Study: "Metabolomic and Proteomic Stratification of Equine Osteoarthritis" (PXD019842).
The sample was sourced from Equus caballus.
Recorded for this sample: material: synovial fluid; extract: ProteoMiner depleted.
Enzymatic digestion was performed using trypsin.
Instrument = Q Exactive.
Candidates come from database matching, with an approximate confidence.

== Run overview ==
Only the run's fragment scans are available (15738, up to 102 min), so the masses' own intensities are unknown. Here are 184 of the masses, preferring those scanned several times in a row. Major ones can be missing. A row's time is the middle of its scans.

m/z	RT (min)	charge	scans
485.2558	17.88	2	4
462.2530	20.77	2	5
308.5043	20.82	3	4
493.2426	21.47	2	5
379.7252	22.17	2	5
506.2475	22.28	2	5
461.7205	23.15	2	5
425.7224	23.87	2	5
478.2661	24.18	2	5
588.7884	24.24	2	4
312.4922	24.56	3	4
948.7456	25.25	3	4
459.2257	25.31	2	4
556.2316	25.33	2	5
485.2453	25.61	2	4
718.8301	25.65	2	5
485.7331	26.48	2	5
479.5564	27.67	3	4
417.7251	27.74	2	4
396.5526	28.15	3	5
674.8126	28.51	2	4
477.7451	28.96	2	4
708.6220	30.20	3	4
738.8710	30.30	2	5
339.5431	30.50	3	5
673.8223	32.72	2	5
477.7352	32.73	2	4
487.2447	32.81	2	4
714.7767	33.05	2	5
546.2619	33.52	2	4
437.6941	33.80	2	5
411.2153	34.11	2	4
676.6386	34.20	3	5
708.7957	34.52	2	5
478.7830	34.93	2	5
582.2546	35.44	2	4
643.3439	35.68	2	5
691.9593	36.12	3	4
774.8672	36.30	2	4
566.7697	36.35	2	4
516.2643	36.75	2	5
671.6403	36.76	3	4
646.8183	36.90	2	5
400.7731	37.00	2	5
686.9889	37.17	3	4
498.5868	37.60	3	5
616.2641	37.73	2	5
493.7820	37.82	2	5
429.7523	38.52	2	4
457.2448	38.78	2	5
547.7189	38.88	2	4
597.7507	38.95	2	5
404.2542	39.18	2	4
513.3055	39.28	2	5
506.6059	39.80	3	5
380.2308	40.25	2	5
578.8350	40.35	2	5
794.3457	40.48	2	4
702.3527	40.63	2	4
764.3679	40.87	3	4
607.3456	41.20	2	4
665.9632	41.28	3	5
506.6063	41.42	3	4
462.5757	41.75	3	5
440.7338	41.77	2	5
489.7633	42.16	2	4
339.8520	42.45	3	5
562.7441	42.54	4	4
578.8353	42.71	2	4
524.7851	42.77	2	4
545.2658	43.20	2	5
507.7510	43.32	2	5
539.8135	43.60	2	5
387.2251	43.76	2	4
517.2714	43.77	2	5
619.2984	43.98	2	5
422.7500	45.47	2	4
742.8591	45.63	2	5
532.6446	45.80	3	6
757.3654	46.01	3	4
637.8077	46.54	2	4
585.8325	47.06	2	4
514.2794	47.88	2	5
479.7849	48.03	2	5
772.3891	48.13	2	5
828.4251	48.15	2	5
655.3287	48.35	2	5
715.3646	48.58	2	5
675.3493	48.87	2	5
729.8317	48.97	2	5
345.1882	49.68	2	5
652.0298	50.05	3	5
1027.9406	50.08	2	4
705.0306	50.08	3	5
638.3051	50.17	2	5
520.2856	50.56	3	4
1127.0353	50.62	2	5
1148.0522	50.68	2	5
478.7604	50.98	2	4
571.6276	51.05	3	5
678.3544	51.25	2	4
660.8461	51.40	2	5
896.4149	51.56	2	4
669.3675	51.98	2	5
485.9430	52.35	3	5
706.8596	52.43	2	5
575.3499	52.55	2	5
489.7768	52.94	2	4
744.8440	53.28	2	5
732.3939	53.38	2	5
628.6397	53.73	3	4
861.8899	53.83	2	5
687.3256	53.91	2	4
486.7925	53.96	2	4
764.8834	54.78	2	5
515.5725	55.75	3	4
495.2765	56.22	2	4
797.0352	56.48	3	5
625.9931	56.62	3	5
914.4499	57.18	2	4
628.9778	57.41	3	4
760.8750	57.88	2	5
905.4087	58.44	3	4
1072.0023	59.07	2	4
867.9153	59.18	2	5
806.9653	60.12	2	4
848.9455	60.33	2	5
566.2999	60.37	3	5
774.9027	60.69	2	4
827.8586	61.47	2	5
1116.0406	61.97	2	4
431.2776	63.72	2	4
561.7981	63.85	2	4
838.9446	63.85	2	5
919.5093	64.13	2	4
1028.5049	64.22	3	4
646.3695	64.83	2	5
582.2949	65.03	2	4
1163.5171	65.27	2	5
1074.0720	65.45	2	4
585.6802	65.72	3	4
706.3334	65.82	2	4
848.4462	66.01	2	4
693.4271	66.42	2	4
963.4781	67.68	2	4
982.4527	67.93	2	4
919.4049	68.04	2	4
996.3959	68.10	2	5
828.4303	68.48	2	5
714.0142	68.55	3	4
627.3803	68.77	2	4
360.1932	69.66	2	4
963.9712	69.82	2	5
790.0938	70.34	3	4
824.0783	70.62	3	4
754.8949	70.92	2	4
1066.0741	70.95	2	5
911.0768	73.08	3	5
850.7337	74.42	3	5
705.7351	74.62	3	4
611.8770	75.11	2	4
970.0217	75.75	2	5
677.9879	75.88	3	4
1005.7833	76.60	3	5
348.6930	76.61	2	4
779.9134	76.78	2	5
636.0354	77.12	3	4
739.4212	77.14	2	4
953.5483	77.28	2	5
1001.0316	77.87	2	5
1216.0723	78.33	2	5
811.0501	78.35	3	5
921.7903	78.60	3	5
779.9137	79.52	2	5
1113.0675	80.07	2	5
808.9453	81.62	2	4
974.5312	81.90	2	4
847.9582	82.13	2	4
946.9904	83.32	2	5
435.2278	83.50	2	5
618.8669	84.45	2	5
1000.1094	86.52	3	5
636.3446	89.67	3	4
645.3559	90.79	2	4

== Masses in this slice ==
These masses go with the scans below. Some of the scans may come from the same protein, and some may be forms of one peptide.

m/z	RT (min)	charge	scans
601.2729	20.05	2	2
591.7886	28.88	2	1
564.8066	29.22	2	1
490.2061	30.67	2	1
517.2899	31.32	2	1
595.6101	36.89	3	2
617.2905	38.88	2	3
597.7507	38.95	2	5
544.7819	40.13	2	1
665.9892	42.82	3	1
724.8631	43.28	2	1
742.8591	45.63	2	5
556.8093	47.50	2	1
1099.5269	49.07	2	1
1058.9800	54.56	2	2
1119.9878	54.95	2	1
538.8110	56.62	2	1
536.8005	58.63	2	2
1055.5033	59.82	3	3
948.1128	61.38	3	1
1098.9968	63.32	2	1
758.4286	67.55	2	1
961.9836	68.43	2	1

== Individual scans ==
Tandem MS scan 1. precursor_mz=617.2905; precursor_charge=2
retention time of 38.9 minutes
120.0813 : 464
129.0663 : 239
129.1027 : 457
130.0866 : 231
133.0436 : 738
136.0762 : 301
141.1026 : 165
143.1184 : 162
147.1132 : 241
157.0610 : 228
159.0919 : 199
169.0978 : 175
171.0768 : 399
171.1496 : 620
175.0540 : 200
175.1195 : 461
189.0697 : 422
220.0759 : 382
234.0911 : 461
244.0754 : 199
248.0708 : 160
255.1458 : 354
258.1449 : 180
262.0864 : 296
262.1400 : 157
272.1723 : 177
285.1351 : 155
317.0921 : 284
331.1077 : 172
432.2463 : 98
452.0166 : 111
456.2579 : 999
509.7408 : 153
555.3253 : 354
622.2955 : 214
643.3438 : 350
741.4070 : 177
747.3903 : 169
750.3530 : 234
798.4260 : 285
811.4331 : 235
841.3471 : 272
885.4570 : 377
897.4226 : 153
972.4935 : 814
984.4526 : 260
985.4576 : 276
Interpretation: C[+57.0215]TSSGWVPSPR
Confidence: 99%
Protein: Complement factor H (CFH, F7E3H8)
Labelled peaks: 133.0436 a1, 159.0919 immonium W, 175.1195 y1, 234.0911 a2, 244.0754 b2-H2O, 255.1458 y2-NH3, 262.0864 b2, 272.1723 y2, 331.1077 b3-H2O, 456.2579 y4, 555.3253 y5, 741.4070 y6, 798.4260 y7, 885.4570 y8, 972.4935 y9
Probable co-eluting peptide: C[+57.0215]SSFQNFGER (2+, m/z 616.26): 248.0708 b2, 622.2955 y5, 750.3530 y6, 897.4226 y7, 984.4526 y8

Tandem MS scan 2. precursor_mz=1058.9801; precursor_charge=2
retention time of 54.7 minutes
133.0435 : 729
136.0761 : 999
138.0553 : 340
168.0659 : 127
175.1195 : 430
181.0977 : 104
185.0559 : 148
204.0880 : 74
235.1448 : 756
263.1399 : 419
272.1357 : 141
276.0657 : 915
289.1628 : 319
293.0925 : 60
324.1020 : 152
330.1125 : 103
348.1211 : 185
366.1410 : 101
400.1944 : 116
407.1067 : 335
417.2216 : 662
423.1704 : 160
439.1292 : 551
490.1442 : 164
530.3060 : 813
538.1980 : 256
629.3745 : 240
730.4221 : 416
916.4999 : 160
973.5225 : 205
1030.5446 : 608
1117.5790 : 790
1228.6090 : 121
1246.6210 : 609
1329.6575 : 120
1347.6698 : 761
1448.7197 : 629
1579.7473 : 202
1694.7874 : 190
Interpretation: VYC[+57.0215]DMTTESGGWTVIQNR
Confidence: 99%
Protein: Fibrinogen beta chain (FGB, F6PH38)
Labelled peaks: 133.0435 immonium C(cam), 136.0761 immonium Y, 175.1195 y1, 235.1448 a2, 263.1399 b2, 272.1357 y2-NH3, 276.0657 C[+57.0215]D internal, 289.1628 y2, 324.1020 YC[+57.0215] internal, 330.1125 DMT-H2O internal, 348.1211 DMT internal, 400.1944 y3-NH3, 407.1067 C[+57.0215]DM internal, 417.2216 y3, 423.1704 b3, 439.1292 YC[+57.0215]D internal, 530.3060 y4, 538.1980 b4, 629.3745 y5, 730.4221 y6, 916.4999 y7, 973.5225 y8, 1030.5446 y9, 1117.5790 y10, 1228.6090 y11-H2O, 1246.6210 y11, 1329.6575 y12-H2O, 1347.6698 y12, 1448.7197 y13, 1579.7473 y14, 1694.7874 y15

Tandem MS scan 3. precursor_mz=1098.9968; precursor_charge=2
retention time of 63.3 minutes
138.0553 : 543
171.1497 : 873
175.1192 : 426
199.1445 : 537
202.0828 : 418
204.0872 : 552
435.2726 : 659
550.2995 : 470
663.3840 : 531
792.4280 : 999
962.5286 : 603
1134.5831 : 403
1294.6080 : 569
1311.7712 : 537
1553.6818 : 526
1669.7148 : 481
Interpretation: VVNSEDGSDC[+57.0215]GDAVELDLFR
Confidence: 99%
Protein: Fibrinogen alpha chain (FGA, A0A3Q2HTG2)
Labelled peaks: 171.1497 a2, 175.1192 y1, 199.1445 b2, 202.0828 NS internal, 435.2726 y3, 550.2995 y4, 663.3840 y5, 792.4280 y6, 962.5286 y8, 1134.5831 y10, 1294.6080 y11, 1553.6818 y14

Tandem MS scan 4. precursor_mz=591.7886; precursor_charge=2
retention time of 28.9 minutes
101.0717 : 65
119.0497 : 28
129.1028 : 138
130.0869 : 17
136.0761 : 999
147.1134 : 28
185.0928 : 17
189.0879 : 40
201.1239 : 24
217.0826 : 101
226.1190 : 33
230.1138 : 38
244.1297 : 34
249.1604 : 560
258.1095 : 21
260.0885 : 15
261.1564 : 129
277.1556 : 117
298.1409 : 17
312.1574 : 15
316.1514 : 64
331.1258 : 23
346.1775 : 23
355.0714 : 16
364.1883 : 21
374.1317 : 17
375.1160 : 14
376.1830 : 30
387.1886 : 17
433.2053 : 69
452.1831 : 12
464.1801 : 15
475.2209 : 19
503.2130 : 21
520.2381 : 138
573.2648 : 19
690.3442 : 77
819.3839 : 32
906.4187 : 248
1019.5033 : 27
Interpretation: YLSEVASGDNK
Confidence: 99%
Protein: Tyrosine 3-monooxygenase/tryptophan 5-monooxygenase activation protein beta (YWHAB, A0A9L0RLM0)
Labelled peaks: 129.1028 y1-H2O, 130.0869 y1-NH3, 136.0761 immonium Y, 147.1134 y1, 189.0879 SE-CO internal, 201.1239 LS internal, 217.0826 SE internal, 244.1297 y2-NH3, 249.1604 a2, 260.0885 SGD internal, 261.1564 y2, 277.1556 b2, 298.1409 SEV-H2O internal, 316.1514 SEV internal, 331.1258 ASGD internal, 346.1775 b3-H2O, 364.1883 b3, 374.1317 SGDN internal, 376.1830 y3, 387.1886 SEVA internal, 433.2053 y4, 475.2209 b4-H2O, 503.2130 y5-NH3, 520.2381 y5, 573.2648 y6-H2O, 690.3442 y7, 819.3839 y8, 906.4187 y9, 1019.5033 y10

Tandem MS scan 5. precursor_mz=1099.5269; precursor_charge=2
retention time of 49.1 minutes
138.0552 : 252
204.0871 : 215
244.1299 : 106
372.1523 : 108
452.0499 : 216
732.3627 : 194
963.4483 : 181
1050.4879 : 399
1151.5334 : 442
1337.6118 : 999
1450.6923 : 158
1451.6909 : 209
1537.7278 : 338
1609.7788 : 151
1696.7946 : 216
Interpretation: GSSGTLSASIWTSGSSGPGSASTR
Confidence: 90%
Protein: Fibrinogen alpha chain (FGA, A0A3Q2HTG2)
Labelled peaks: 372.1523 b5-H2O, 732.3627 y8, 963.4483 y11, 1050.4879 y12, 1151.5334 y13, 1337.6118 y14, 1450.6923 y15, 1451.6909 y15 13C, 1537.7278 y16

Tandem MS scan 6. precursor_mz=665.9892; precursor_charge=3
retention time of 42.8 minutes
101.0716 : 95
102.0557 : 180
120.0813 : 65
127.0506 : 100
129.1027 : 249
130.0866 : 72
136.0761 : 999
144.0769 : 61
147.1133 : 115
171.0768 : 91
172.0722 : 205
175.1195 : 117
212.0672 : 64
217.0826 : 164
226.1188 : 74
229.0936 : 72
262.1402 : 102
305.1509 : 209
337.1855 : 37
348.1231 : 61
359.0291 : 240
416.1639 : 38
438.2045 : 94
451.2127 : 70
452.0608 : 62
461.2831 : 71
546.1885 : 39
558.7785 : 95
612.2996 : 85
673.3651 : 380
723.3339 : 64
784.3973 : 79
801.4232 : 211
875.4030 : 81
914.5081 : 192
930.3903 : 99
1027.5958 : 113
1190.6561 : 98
Interpretation: NGGETSEMYLIQPDRSAK
Confidence: 99%
Protein: Fibrinogen beta chain (FGB, F6PH38)
Labelled peaks: 101.0716 immonium Q, 102.0557 immonium E, 129.1027 y1-H2O, 130.0866 y1-NH3, 136.0761 immonium Y, 144.0769 a2, 147.1133 y1, 172.0722 b2, 212.0672 b3-NH3, 217.0826 SE internal, 226.1188 QP internal, 229.0936 b3, 337.1855 y6²⁺, 348.1231 SEM internal, 461.2831 y4, 673.3651 y6, 784.3973 y7-NH3, 801.4232 y7, 914.5081 y8, 1027.5958 y9, 1190.6561 y10

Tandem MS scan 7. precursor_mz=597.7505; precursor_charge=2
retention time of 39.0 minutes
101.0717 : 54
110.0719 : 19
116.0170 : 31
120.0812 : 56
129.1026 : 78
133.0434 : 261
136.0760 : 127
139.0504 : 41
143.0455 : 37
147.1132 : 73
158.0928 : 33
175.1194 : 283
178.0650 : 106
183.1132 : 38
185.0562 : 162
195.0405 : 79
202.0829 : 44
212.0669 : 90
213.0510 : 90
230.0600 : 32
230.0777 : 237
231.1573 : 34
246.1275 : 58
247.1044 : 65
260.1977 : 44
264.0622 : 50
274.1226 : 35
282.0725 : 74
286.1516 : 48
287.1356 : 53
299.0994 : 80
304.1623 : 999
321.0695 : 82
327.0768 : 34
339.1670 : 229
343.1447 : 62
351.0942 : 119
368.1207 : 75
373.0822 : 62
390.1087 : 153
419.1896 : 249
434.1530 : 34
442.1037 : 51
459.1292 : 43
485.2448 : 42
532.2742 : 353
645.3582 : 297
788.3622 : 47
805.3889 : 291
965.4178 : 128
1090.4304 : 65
Interpretation: DNC[+57.0215]C[+57.0215]ILDER
Confidence: 99%
Protein: Fibrinogen gamma chain (FGG, F6W2Y1)
Labelled peaks: 133.0434 immonium C(cam), 158.0928 y1-NH3, 175.1194 y1, 202.0829 a2, 212.0669 b2-H2O, 213.0510 b2-NH3, 230.0777 b2, 246.1275 C[+57.0215]I-CO internal, 274.1226 C[+57.0215]I internal, 286.1516 y2-H2O, 287.1356 y2-NH3, 304.1623 y2, 321.0695 C[+57.0215]C[+57.0215] internal, 373.0822 b3-NH3, 390.1087 b3, 419.1896 y3, 434.1530 C[+57.0215]C[+57.0215]I internal, 532.2742 y4, 645.3582 y5, 788.3622 y6-NH3, 805.3889 y6, 965.4178 y7

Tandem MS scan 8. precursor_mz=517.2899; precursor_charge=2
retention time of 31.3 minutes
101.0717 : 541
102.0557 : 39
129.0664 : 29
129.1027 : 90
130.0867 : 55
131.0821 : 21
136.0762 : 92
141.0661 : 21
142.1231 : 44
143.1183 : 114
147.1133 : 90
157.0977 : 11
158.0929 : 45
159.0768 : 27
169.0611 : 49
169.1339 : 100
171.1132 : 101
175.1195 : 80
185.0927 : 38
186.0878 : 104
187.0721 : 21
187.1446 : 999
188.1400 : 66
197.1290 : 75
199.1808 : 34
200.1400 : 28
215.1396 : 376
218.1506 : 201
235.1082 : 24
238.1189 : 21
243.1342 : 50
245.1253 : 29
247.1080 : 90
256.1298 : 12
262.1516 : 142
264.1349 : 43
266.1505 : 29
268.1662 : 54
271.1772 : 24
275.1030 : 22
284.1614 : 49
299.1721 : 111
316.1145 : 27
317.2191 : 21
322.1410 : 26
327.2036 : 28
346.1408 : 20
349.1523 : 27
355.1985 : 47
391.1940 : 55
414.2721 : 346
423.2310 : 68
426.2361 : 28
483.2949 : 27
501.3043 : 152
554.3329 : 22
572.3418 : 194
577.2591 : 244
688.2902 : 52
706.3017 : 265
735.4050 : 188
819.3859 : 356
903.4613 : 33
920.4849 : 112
Interpretation: LGQYASPVAK
Confidence: 99%
Protein: C4a anaphylatoxin (LOC100059239, A0A9L0R7H5)
Labelled peaks: 101.0717 immonium Q, 129.1027 y1-H2O, 130.0867 y1-NH3, 136.0762 immonium Y, 143.1183 a2, 147.1133 y1, 171.1132 b2, 200.1400 y2-H2O, 218.1506 y2, 238.1189 ASP-H2O internal, 256.1298 ASP internal, 266.1505 SPV-H2O internal, 268.1662 PVA internal, 271.1772 a3, 284.1614 SPV internal, 299.1721 b3, 317.2191 y3, 322.1410 YAS internal, 349.1523 GQY internal, 355.1985 ASPV internal, 414.2721 y4, 423.2310 y8-H2O²⁺, 483.2949 y5-H2O, 501.3043 y5, 554.3329 y6-H2O, 572.3418 y6, 735.4050 y7, 903.4613 y9-NH3, 920.4849 y9

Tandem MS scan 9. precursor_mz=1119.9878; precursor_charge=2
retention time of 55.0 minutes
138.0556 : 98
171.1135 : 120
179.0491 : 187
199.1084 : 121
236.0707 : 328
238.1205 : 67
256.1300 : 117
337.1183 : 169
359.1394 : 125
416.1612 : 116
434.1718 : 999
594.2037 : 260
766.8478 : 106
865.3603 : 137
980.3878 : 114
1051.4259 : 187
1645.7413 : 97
Interpretation: APDAGGC[+57.0215]VHADPDLGVLC[+57.0215]PTGC[+57.0215]
Confidence: 90%
Protein: Fibrinogen beta chain (FGB, F6PH38)
Labelled peaks: 171.1135 LG internal, 179.0491 y1, 199.1084 PT internal, 236.0707 y2, 256.1300 a3, 337.1183 y3, 359.1394 C[+57.0215]PT internal, 416.1612 y4-H2O, 434.1718 y4, 594.2037 y5, 766.8478 b16²⁺, 865.3603 b9, 1051.4259 b11

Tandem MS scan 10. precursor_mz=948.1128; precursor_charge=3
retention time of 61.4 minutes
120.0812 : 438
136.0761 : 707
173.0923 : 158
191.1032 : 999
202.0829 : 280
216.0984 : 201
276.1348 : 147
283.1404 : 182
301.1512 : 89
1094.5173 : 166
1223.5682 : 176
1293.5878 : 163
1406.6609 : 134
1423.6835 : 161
Interpretation: NSVNELSHNVESISQSSSSNFQYITA
Confidence: 60%
Alternatives: anything else [40%]
Protein: Fibrinogen beta chain (FGB, F6PH38), if the peptide is right
Labelled peaks: 120.0812 immonium F, 136.0761 immonium Y, 173.0923 y2-H2O, 191.1032 y2, 202.0829 b2, 216.0984 SQ internal, 276.1348 FQ internal, 283.1404 b3-H2O, 301.1512 b3, 1094.5173 b10, 1223.5682 b11, 1406.6609 b13-NH3, 1423.6835 b13

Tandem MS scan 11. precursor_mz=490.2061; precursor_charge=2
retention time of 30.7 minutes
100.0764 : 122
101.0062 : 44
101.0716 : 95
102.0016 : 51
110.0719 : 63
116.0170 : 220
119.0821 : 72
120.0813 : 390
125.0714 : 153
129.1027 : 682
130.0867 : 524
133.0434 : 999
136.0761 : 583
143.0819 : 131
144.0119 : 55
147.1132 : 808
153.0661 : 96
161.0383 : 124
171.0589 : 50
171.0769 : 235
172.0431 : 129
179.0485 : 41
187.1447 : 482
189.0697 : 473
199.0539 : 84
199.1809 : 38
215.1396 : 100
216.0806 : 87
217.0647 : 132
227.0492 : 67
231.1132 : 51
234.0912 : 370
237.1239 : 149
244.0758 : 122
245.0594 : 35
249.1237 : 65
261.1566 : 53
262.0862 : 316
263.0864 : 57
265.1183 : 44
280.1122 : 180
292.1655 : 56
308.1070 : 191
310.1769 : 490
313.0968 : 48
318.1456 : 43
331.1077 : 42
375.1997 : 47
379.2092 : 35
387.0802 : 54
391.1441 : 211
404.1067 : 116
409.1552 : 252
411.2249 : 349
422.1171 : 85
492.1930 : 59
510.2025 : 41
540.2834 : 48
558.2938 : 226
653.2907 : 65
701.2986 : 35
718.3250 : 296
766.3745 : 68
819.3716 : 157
Interpretation: C[+57.0215]TC[+57.0215]FTYK
Confidence: 99%
Protein: Endothelin-3 (A0A9L0T1R5)
Labelled peaks: 120.0813 immonium F, 129.1027 y1-H2O, 130.0867 y1-NH3, 133.0434 a1, 136.0761 immonium Y, 147.1132 y1, 231.1132 FT-H2O internal, 234.0912 a2, 237.1239 TY-CO internal, 244.0758 b2-H2O, 249.1237 FT internal, 262.0862 b2, 265.1183 TY internal, 280.1122 C[+57.0215]F-CO internal, 292.1655 y2-H2O, 308.1070 C[+57.0215]F internal, 310.1769 y2, 391.1441 TC[+57.0215]F-H2O internal, 404.1067 b3-H2O, 409.1552 TC[+57.0215]F internal, 411.2249 y3, 422.1171 b3, 510.2025 TC[+57.0215]FT internal, 540.2834 y4-H2O, 558.2938 y4, 701.2986 y5-NH3, 718.3250 y5, 819.3716 y6

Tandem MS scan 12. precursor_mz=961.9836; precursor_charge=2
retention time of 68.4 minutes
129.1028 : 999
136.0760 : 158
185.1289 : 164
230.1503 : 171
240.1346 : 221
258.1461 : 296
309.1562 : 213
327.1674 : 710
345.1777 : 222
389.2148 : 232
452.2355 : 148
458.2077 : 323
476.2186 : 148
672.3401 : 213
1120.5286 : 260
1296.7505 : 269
Interpretation: [+57.0215]-VTSMLTITESDWLNQK
Confidence: 40%
Alternatives: anything else [60%]
Protein: Ig mu chain C region (IGHM, A0A3Q2H908), if the peptide is right
Labelled peaks: 129.1028 a1, 230.1503 a2, 240.1346 b2-H2O, 258.1461 b2, 327.1674 b3-H2O, 345.1777 b3, 389.2148 y3, 458.2077 b4-H2O, 476.2186 b4, 672.3401 b6-H2O, 1120.5286 y9

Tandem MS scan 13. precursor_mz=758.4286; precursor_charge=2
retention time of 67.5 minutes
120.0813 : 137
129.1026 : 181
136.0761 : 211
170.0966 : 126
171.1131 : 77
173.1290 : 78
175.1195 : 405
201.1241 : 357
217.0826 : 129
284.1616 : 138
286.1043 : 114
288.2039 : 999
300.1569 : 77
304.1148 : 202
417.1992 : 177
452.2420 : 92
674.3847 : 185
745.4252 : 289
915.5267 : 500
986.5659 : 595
Interpretation: LSTDIAGLASAIDIR
Confidence: 99%
Protein: Apolipoprotein B (APOB, A0A3Q2HRX3)
Labelled peaks: 171.1131 GL internal, 173.1290 a2, 175.1195 y1, 201.1241 b2, 217.0826 TD internal, 284.1616 b3-H2O, 286.1043 STD-H2O internal, 288.2039 y2, 300.1569 DIA internal, 304.1148 STD internal, 417.1992 b4, 674.3847 y6, 745.4252 y7, 915.5267 y9, 986.5659 y10

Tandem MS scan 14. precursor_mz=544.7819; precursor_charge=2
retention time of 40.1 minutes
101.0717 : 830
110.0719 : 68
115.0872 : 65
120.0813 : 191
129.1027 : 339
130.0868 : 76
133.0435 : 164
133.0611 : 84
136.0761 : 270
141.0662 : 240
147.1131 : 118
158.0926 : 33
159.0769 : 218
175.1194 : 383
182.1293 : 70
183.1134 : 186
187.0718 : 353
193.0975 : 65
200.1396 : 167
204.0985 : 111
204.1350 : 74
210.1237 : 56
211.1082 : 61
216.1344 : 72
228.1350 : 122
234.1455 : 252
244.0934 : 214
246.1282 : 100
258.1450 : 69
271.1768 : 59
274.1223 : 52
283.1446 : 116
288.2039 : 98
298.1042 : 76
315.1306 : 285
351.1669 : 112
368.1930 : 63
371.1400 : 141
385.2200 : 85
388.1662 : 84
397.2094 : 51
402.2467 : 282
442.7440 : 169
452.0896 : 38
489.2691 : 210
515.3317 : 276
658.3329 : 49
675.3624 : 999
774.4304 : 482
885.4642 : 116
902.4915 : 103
Interpretation: ADQVC[+57.0215]INLR
Confidence: 99%
Protein: EGF-containing fibulin-like extracellular matrix protein 1 (EFEMP1, F6PVG3)
Labelled peaks: 101.0717 immonium Q, 133.0435 immonium C(cam), 158.0926 y1-NH3, 159.0769 a2, 175.1194 y1, 187.0718 b2, 200.1396 QV-CO internal, 228.1350 QV internal, 244.0934 DQ internal, 246.1282 C[+57.0215]I-CO internal, 271.1768 y2-NH3, 274.1223 C[+57.0215]I internal, 288.2039 y2, 298.1042 b3-NH3, 315.1306 b3, 385.2200 y3-NH3, 388.1662 QVC[+57.0215] internal, 402.2467 y3, 515.3317 y4, 658.3329 y5-NH3, 675.3624 y5, 774.4304 y6, 885.4642 y7-NH3, 902.4915 y7

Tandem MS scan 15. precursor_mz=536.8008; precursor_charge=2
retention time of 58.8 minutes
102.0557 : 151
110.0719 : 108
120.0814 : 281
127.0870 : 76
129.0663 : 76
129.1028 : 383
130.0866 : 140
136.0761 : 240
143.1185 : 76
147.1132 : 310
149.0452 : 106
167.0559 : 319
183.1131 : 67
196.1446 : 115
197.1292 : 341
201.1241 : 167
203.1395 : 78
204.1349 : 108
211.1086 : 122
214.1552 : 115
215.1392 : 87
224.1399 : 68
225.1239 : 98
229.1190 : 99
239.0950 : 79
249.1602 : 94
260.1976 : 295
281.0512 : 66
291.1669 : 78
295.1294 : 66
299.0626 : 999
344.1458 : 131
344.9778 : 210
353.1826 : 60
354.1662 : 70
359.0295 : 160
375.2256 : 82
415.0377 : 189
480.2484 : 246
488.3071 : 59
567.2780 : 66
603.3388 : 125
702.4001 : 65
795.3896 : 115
Interpretation: QLEVDIDIK
Confidence: 99%
Protein: Fibrinogen alpha chain (FGA, A0A3Q2HTG2)
Labelled peaks: 102.0557 immonium E, 129.1028 y1-H2O, 130.0866 y1-NH3, 147.1132 y1, 214.1552 a2, 224.1399 b2-H2O, 225.1239 b2-NH3, 260.1976 y2, 344.1458 EVD internal, 353.1826 b3-H2O, 354.1662 b3-NH3, 375.2256 y3, 488.3071 y4, 567.2780 b5-H2O, 603.3388 y5, 702.4001 y6, 795.3896 b7-H2O

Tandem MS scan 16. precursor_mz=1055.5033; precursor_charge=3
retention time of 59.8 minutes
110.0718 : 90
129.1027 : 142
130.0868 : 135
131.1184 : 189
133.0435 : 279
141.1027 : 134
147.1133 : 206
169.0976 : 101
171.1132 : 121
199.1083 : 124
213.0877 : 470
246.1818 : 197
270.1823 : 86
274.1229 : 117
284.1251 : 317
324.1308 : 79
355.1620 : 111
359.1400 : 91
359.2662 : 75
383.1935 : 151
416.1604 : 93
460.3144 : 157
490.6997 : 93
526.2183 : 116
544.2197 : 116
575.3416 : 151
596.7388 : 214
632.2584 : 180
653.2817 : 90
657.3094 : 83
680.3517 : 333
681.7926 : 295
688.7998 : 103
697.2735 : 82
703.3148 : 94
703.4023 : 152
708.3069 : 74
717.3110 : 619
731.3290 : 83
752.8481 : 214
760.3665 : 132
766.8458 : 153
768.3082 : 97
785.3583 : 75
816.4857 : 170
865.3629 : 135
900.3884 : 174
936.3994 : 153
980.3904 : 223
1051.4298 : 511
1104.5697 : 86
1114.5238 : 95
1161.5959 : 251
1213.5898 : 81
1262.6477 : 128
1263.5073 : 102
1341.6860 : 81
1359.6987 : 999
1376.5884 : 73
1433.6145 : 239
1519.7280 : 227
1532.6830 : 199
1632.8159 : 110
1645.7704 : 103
Compared with scan 9, this peptide measures about 925.53 Da heavier. The peaks in common include scan 9's b9, b11 and b16²⁺. Shifted by that mass: that scan's y1 to 1104.5697 (y9 here), y2 to 1161.5959 (y10 here), y3 to 1262.6477 (y11 here), y4 to 1359.6987 (y12 here), y5 to 1519.7280 (y13 here).
Interpretation: APDAGGC[+57.0215]VHADPDLGVLC[+57.0215]PTGC[+57.0215]QLQDTLVK
Confidence: 99%
Protein: Fibrinogen beta chain (FGB, F6PH38)
Labelled peaks: 110.0718 immonium H, 129.1027 y1-H2O, 130.0868 y1-NH3, 133.0435 immonium C(cam), 141.1027 a2, 147.1133 y1, 169.0976 b2, 171.1132 LG internal, 199.1083 PT internal, 213.0877 PD internal, 246.1818 y2, 270.1823 LGV internal, 274.1229 LC[+57.0215] internal, 284.1251 b3, 324.1308 HAD internal, 355.1620 b4, 359.1400 C[+57.0215]PT internal, 359.2662 y3, 383.1935 PDLG internal, 416.1604 C[+57.0215]PTG internal, 460.3144 y4, 526.2183 b11²⁺, 544.2197 PTGC[+57.0215]Q internal, 575.3416 y5, 632.2584 b13²⁺, 680.3517 y12²⁺, 688.7998 b14²⁺, 703.4023 y6, 708.3069 b15-H2O²⁺, 717.3110 b15²⁺, 760.3665 y13²⁺, 766.8458 b16²⁺, 816.4857 y7, 865.3629 b9, 936.3994 b10, 1051.4298 b11, 1104.5697 y9, 1161.5959 y10, 1262.6477 y11, 1263.5073 b13, 1341.6860 y12-H2O, 1359.6987 y12, 1376.5884 b14, 1433.6145 b15, 1519.7280 y13, 1532.6830 b16, 1632.8159 y14, 1645.7704 b17

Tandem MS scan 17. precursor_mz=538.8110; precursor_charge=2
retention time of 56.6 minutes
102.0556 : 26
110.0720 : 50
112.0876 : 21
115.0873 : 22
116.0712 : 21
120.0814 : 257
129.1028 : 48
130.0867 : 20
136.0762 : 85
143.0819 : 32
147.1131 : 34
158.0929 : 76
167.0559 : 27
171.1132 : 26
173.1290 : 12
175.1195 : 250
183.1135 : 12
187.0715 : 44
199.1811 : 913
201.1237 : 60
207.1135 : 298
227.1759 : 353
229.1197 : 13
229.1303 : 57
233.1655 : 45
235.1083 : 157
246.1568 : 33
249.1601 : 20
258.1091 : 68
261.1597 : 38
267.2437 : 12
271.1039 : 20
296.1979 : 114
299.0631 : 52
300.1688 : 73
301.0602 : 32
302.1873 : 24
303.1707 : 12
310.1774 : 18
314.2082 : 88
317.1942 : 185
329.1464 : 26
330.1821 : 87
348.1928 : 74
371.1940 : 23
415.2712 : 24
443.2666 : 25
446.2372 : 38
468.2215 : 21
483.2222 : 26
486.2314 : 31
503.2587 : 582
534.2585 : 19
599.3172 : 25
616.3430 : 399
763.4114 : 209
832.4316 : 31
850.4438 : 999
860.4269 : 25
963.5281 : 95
Interpretation: LLSFLGEAAR
Confidence: 99%
Protein: Serum amyloid A protein (LOC102150143, F6ZPQ6)
Labelled peaks: 102.0556 immonium E, 112.0876 immonium R-NH3, 115.0873 AA-CO internal, 120.0814 immonium F, 143.0819 AA internal, 158.0929 y1-NH3, 171.1132 LG internal, 173.1290 LS-CO internal, 175.1195 y1, 183.1135 LS-H2O internal, 187.0715 GE internal, 199.1811 a2, 201.1237 LS internal, 207.1135 SF-CO internal, 227.1759 b2, 229.1303 y2-NH3, 233.1655 FL-CO internal, 235.1083 SF internal, 246.1568 y2, 258.1091 GEA internal, 261.1597 FL internal, 296.1979 b3-H2O, 300.1688 y3-NH3, 314.2082 b3, 317.1942 y3, 329.1464 GEAA internal, 330.1821 LSF-H2O internal, 348.1928 LSF internal, 371.1940 LGEA internal, 443.2666 b4-H2O, 446.2372 y4, 486.2314 y5-NH3, 503.2587 y5, 599.3172 y6-NH3, 616.3430 y6, 763.4114 y7, 832.4316 y8-H2O, 850.4438 y8, 963.5281 y9

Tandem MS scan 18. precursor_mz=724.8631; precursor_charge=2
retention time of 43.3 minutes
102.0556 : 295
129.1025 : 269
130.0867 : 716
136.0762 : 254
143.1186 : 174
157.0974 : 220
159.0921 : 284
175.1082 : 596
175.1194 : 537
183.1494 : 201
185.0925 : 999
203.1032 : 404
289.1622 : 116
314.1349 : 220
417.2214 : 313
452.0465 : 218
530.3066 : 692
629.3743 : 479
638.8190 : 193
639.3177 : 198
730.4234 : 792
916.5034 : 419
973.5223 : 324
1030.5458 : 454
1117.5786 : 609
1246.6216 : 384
Relative to scan 2, the neutral mass is about 668.23 Da lighter. Shared peaks include that scan's y4, y5, y6, y7, y8, y9, y10 and y11.
Interpretation: TTESGGWTVIQNR
Confidence: 99%
Protein: Fibrinogen beta chain (FGB, F6PH38)
Labelled peaks: 102.0556 immonium E, 159.0921 immonium W, 175.1082 a2, 175.1194 y1, 185.0925 b2-H2O, 203.1032 b2, 289.1622 y2, 314.1349 b3-H2O, 417.2214 y3, 530.3066 y4, 629.3743 y5, 730.4234 y6, 916.5034 y7, 973.5223 y8, 1030.5458 y9, 1117.5786 y10, 1246.6216 y11

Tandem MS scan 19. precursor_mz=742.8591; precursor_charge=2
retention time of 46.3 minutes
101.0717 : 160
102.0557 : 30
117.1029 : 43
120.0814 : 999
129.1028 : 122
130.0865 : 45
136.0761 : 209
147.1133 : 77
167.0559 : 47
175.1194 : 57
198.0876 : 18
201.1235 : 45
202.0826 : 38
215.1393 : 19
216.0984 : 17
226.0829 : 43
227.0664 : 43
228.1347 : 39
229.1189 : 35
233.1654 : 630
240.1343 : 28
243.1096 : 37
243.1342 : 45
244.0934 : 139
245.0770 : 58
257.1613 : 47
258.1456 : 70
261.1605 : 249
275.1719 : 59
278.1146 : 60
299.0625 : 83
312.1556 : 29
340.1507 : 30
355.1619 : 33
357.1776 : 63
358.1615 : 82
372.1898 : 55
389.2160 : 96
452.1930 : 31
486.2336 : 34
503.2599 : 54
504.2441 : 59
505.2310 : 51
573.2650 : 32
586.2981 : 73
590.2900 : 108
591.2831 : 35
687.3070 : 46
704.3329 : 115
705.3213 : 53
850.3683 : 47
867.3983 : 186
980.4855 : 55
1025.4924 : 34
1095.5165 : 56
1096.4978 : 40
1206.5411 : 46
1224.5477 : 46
Interpretation: FLQ[+0.9840]DIYNSNNQK
Confidence: 95%
Protein: Fibrinogen gamma chain (FGG, F6W2Y1)
Labelled peaks: 101.0717 immonium Q, 120.0814 immonium F, 129.1028 y1-H2O, 130.0865 y1-NH3, 136.0761 immonium Y, 147.1133 y1, 201.1235 DI-CO internal, 202.0826 NS internal, 215.1393 LQ[+0.9840]-CO internal, 229.1189 DI internal, 233.1654 a2, 243.1096 NQ internal, 243.1342 LQ[+0.9840] internal, 245.0770 Q[+0.9840]D internal, 257.1613 y2-H2O, 258.1456 y2-NH3, 261.1605 b2, 275.1719 y2, 278.1146 YN internal, 358.1615 LQ[+0.9840]D internal, 372.1898 b3-H2O, 389.2160 y3, 486.2336 y4-NH3, 503.2599 y4, 505.2310 b4, 573.2650 y5-NH3, 590.2900 y5, 687.3070 y6-NH3, 704.3329 y6, 850.3683 y7-NH3, 867.3983 y7, 980.4855 y8, 1095.5165 y9, 1096.4978 b9, 1206.5411 y10-H2O, 1224.5477 y10

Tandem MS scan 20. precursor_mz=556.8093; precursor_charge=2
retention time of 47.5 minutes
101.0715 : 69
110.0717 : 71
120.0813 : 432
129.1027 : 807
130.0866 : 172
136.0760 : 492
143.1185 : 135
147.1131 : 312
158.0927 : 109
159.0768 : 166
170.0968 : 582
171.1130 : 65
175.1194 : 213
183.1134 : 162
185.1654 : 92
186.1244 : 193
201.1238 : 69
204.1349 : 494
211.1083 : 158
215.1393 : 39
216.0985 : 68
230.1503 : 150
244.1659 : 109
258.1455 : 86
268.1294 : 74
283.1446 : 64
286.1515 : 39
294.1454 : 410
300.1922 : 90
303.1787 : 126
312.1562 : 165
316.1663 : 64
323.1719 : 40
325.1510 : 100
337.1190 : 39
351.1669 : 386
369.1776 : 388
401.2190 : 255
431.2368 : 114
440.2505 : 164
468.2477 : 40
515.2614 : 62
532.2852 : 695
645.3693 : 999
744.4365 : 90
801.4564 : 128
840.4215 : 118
Interpretation: [-17.0265]-QVTGVITQGAR
Confidence: 99%
Protein: Milk fat globule EGF and factor V/VIII domain containing (MFGE8, F7B0S3)
Labelled peaks: 101.0715 immonium Q, 158.0927 y1-NH3, 159.0768 TG internal, 175.1194 y1, 183.1134 a2, 201.1238 VT internal, 211.1083 b2, 215.1393 IT internal, 258.1455 VTG internal, 286.1515 y3-NH3, 294.1454 b3-H2O, 303.1787 y3, 312.1562 b3, 351.1669 b4-H2O, 369.1776 b4, 431.2368 y4, 440.2505 a5, 468.2477 b5, 515.2614 y5-NH3, 532.2852 y5, 645.3693 y6, 744.4365 y7, 801.4564 y8

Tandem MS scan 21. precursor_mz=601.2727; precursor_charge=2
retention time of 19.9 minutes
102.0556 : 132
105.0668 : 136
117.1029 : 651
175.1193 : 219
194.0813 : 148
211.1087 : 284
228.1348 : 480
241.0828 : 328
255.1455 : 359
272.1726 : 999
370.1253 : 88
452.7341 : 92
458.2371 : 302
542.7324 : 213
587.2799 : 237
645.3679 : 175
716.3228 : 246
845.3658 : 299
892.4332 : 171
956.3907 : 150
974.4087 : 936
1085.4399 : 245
Interpretation: VQEEEEGEPR
Confidence: 99%
Protein: Serpin family A member 10 (SERPINA10, A0A5F5Q4D2)
Labelled peaks: 102.0556 immonium E, 175.1193 y1, 211.1087 b2-NH3, 228.1348 b2, 255.1455 y2-NH3, 272.1726 y2, 458.2371 y4, 542.7324 y9-H2O²⁺, 587.2799 y5, 716.3228 y6, 845.3658 y7, 956.3907 y8-H2O, 974.4087 y8, 1085.4399 y9-NH3

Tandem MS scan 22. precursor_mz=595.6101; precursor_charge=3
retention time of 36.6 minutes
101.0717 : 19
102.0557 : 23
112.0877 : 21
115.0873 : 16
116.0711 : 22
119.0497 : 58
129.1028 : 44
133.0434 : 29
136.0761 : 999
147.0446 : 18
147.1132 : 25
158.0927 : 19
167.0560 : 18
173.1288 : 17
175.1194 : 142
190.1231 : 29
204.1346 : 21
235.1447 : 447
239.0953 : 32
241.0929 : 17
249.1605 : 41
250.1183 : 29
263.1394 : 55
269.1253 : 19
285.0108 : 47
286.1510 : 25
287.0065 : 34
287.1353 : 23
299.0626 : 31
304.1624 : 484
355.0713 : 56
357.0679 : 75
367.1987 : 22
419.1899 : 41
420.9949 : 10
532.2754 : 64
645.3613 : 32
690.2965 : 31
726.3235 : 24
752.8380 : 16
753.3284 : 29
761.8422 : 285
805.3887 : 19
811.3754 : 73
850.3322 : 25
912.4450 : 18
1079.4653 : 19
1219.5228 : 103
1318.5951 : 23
Relative to scan 7, the neutral mass is about 590.32 Da heavier. Recurring here: scan 7's y1, y2, y3, y4, y5 and y6.
Interpretation: YVATRDNC[+57.0215]C[+57.0215]ILDER
Confidence: 99%
Protein: Fibrinogen gamma chain (FGG, F6W2Y1)
Labelled peaks: 102.0557 immonium E, 112.0877 immonium R-NH3, 133.0434 immonium C(cam), 136.0761 immonium Y, 158.0927 y1-NH3, 175.1194 y1, 235.1447 a2, 263.1394 b2, 286.1510 y2-H2O, 287.1353 y2-NH3, 304.1624 y2, 419.1899 y3, 532.2754 y4, 645.3613 y5, 726.3235 y11²⁺, 752.8380 y12-H2O²⁺, 753.3284 y12-NH3²⁺, 761.8422 y12²⁺, 805.3887 y6, 811.3754 y13²⁺, 1079.4653 y8

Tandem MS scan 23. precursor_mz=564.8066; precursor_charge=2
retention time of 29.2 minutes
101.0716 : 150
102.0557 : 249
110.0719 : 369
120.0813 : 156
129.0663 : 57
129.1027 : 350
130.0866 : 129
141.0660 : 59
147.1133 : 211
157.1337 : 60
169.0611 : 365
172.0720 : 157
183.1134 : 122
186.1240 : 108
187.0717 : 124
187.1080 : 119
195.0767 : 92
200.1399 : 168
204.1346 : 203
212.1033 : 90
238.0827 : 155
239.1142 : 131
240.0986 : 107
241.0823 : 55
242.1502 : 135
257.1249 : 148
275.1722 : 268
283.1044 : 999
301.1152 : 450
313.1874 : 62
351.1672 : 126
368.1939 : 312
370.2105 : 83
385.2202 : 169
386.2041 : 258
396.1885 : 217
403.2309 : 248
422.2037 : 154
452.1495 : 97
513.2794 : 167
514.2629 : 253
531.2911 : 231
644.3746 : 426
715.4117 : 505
Interpretation: EGNLAIQQAGK
Confidence: 99%
Protein: Procollagen C-endopeptidase enhancer 2 (PCOLCE2, A0A5F5PKQ8)
Labelled peaks: 101.0716 immonium Q, 102.0557 a1, 129.0663 AG internal, 129.1027 y1-H2O, 130.0866 y1-NH3, 147.1133 y1, 169.0611 b2-H2O, 172.0720 GN internal, 186.1240 y2-H2O, 187.0717 b2, 187.1080 y2-NH3, 204.1346 y2, 242.1502 IQ internal, 257.1249 QQ internal, 275.1722 y3, 283.1044 b3-H2O, 301.1152 b3, 313.1874 AIQ internal, 370.2105 IQQ internal, 385.2202 y4-H2O, 386.2041 y4-NH3, 396.1885 b4-H2O, 403.2309 y4, 514.2629 y5-NH3, 531.2911 y5, 644.3746 y6, 715.4117 y7

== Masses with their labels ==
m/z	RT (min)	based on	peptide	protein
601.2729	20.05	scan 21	VQEEEEGEPR	SERPINA10
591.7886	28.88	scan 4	YLSEVASGDNK	YWHAB
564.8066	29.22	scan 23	EGNLAIQQAGK	PCOLCE2
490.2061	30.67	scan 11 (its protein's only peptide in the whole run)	C[+57.0215]TC[+57.0215]FTYK	Endothelin-3 (A0A9L0T1R5) (rests on one peptide)
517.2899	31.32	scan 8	LGQYASPVAK	C4a anaphylatoxin (A0A9L0R7H5)
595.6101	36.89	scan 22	YVATRDNC[+57.0215]C[+57.0215]ILDER	FGG
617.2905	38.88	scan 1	C[+57.0215]TSSGWVPSPR	CFH
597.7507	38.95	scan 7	DNC[+57.0215]C[+57.0215]ILDER	FGG
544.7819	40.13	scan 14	ADQVC[+57.0215]INLR	EFEMP1
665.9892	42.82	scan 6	NGGETSEMYLIQPDRSAK	FGB
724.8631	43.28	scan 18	TTESGGWTVIQNR	FGB
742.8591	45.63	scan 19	FLQ[+0.9840]DIYNSNNQK	FGG
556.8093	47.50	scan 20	[-17.0265]-QVTGVITQGAR	MFGE8
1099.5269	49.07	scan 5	GSSGTLSASIWTSGSSGPGSASTR	FGA
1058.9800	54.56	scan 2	VYC[+57.0215]DMTTESGGWTVIQNR	FGB
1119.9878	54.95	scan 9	APDAGGC[+57.0215]VHADPDLGVLC[+57.0215]PTGC[+57.0215]	FGB
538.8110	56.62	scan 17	LLSFLGEAAR	Serum amyloid A protein (F6ZPQ6)
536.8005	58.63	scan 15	QLEVDIDIK	FGA
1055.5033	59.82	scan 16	APDAGGC[+57.0215]VHADPDLGVLC[+57.0215]PTGC[+57.0215]QLQDTLVK	FGB
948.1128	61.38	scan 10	NSVNELSHNVESISQSSSSNFQYITA (uncertain)	FGB, if the peptide is right
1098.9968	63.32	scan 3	VVNSEDGSDC[+57.0215]GDAVELDLFR	FGA
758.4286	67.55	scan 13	LSTDIAGLASAIDIR	APOB
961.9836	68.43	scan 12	[+57.0215]-VTSMLTITESDWLNQK (only a guess)	IGHM, if the peptide is right

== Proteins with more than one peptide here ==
- Scans 2, 6, 9, 16 and 18: 5 peptides of Fibrinogen beta chain (FGB, F6PH38). These scans cover residues 93-122, 251-268 and 272-289 of its 495 residues. Scan 10 may belong here too.
- Scans 3, 5 and 15: 3 peptides of Fibrinogen alpha chain (FGA, A0A3Q2HTG2). These scans cover residues 165-173, 388-411 and 588-607 of its 733 residues.
- Scans 7, 19 and 22: 3 peptides of Fibrinogen gamma chain (FGG, F6W2Y1). These scans cover residues 27-40 and 135-146 of its 444 residues.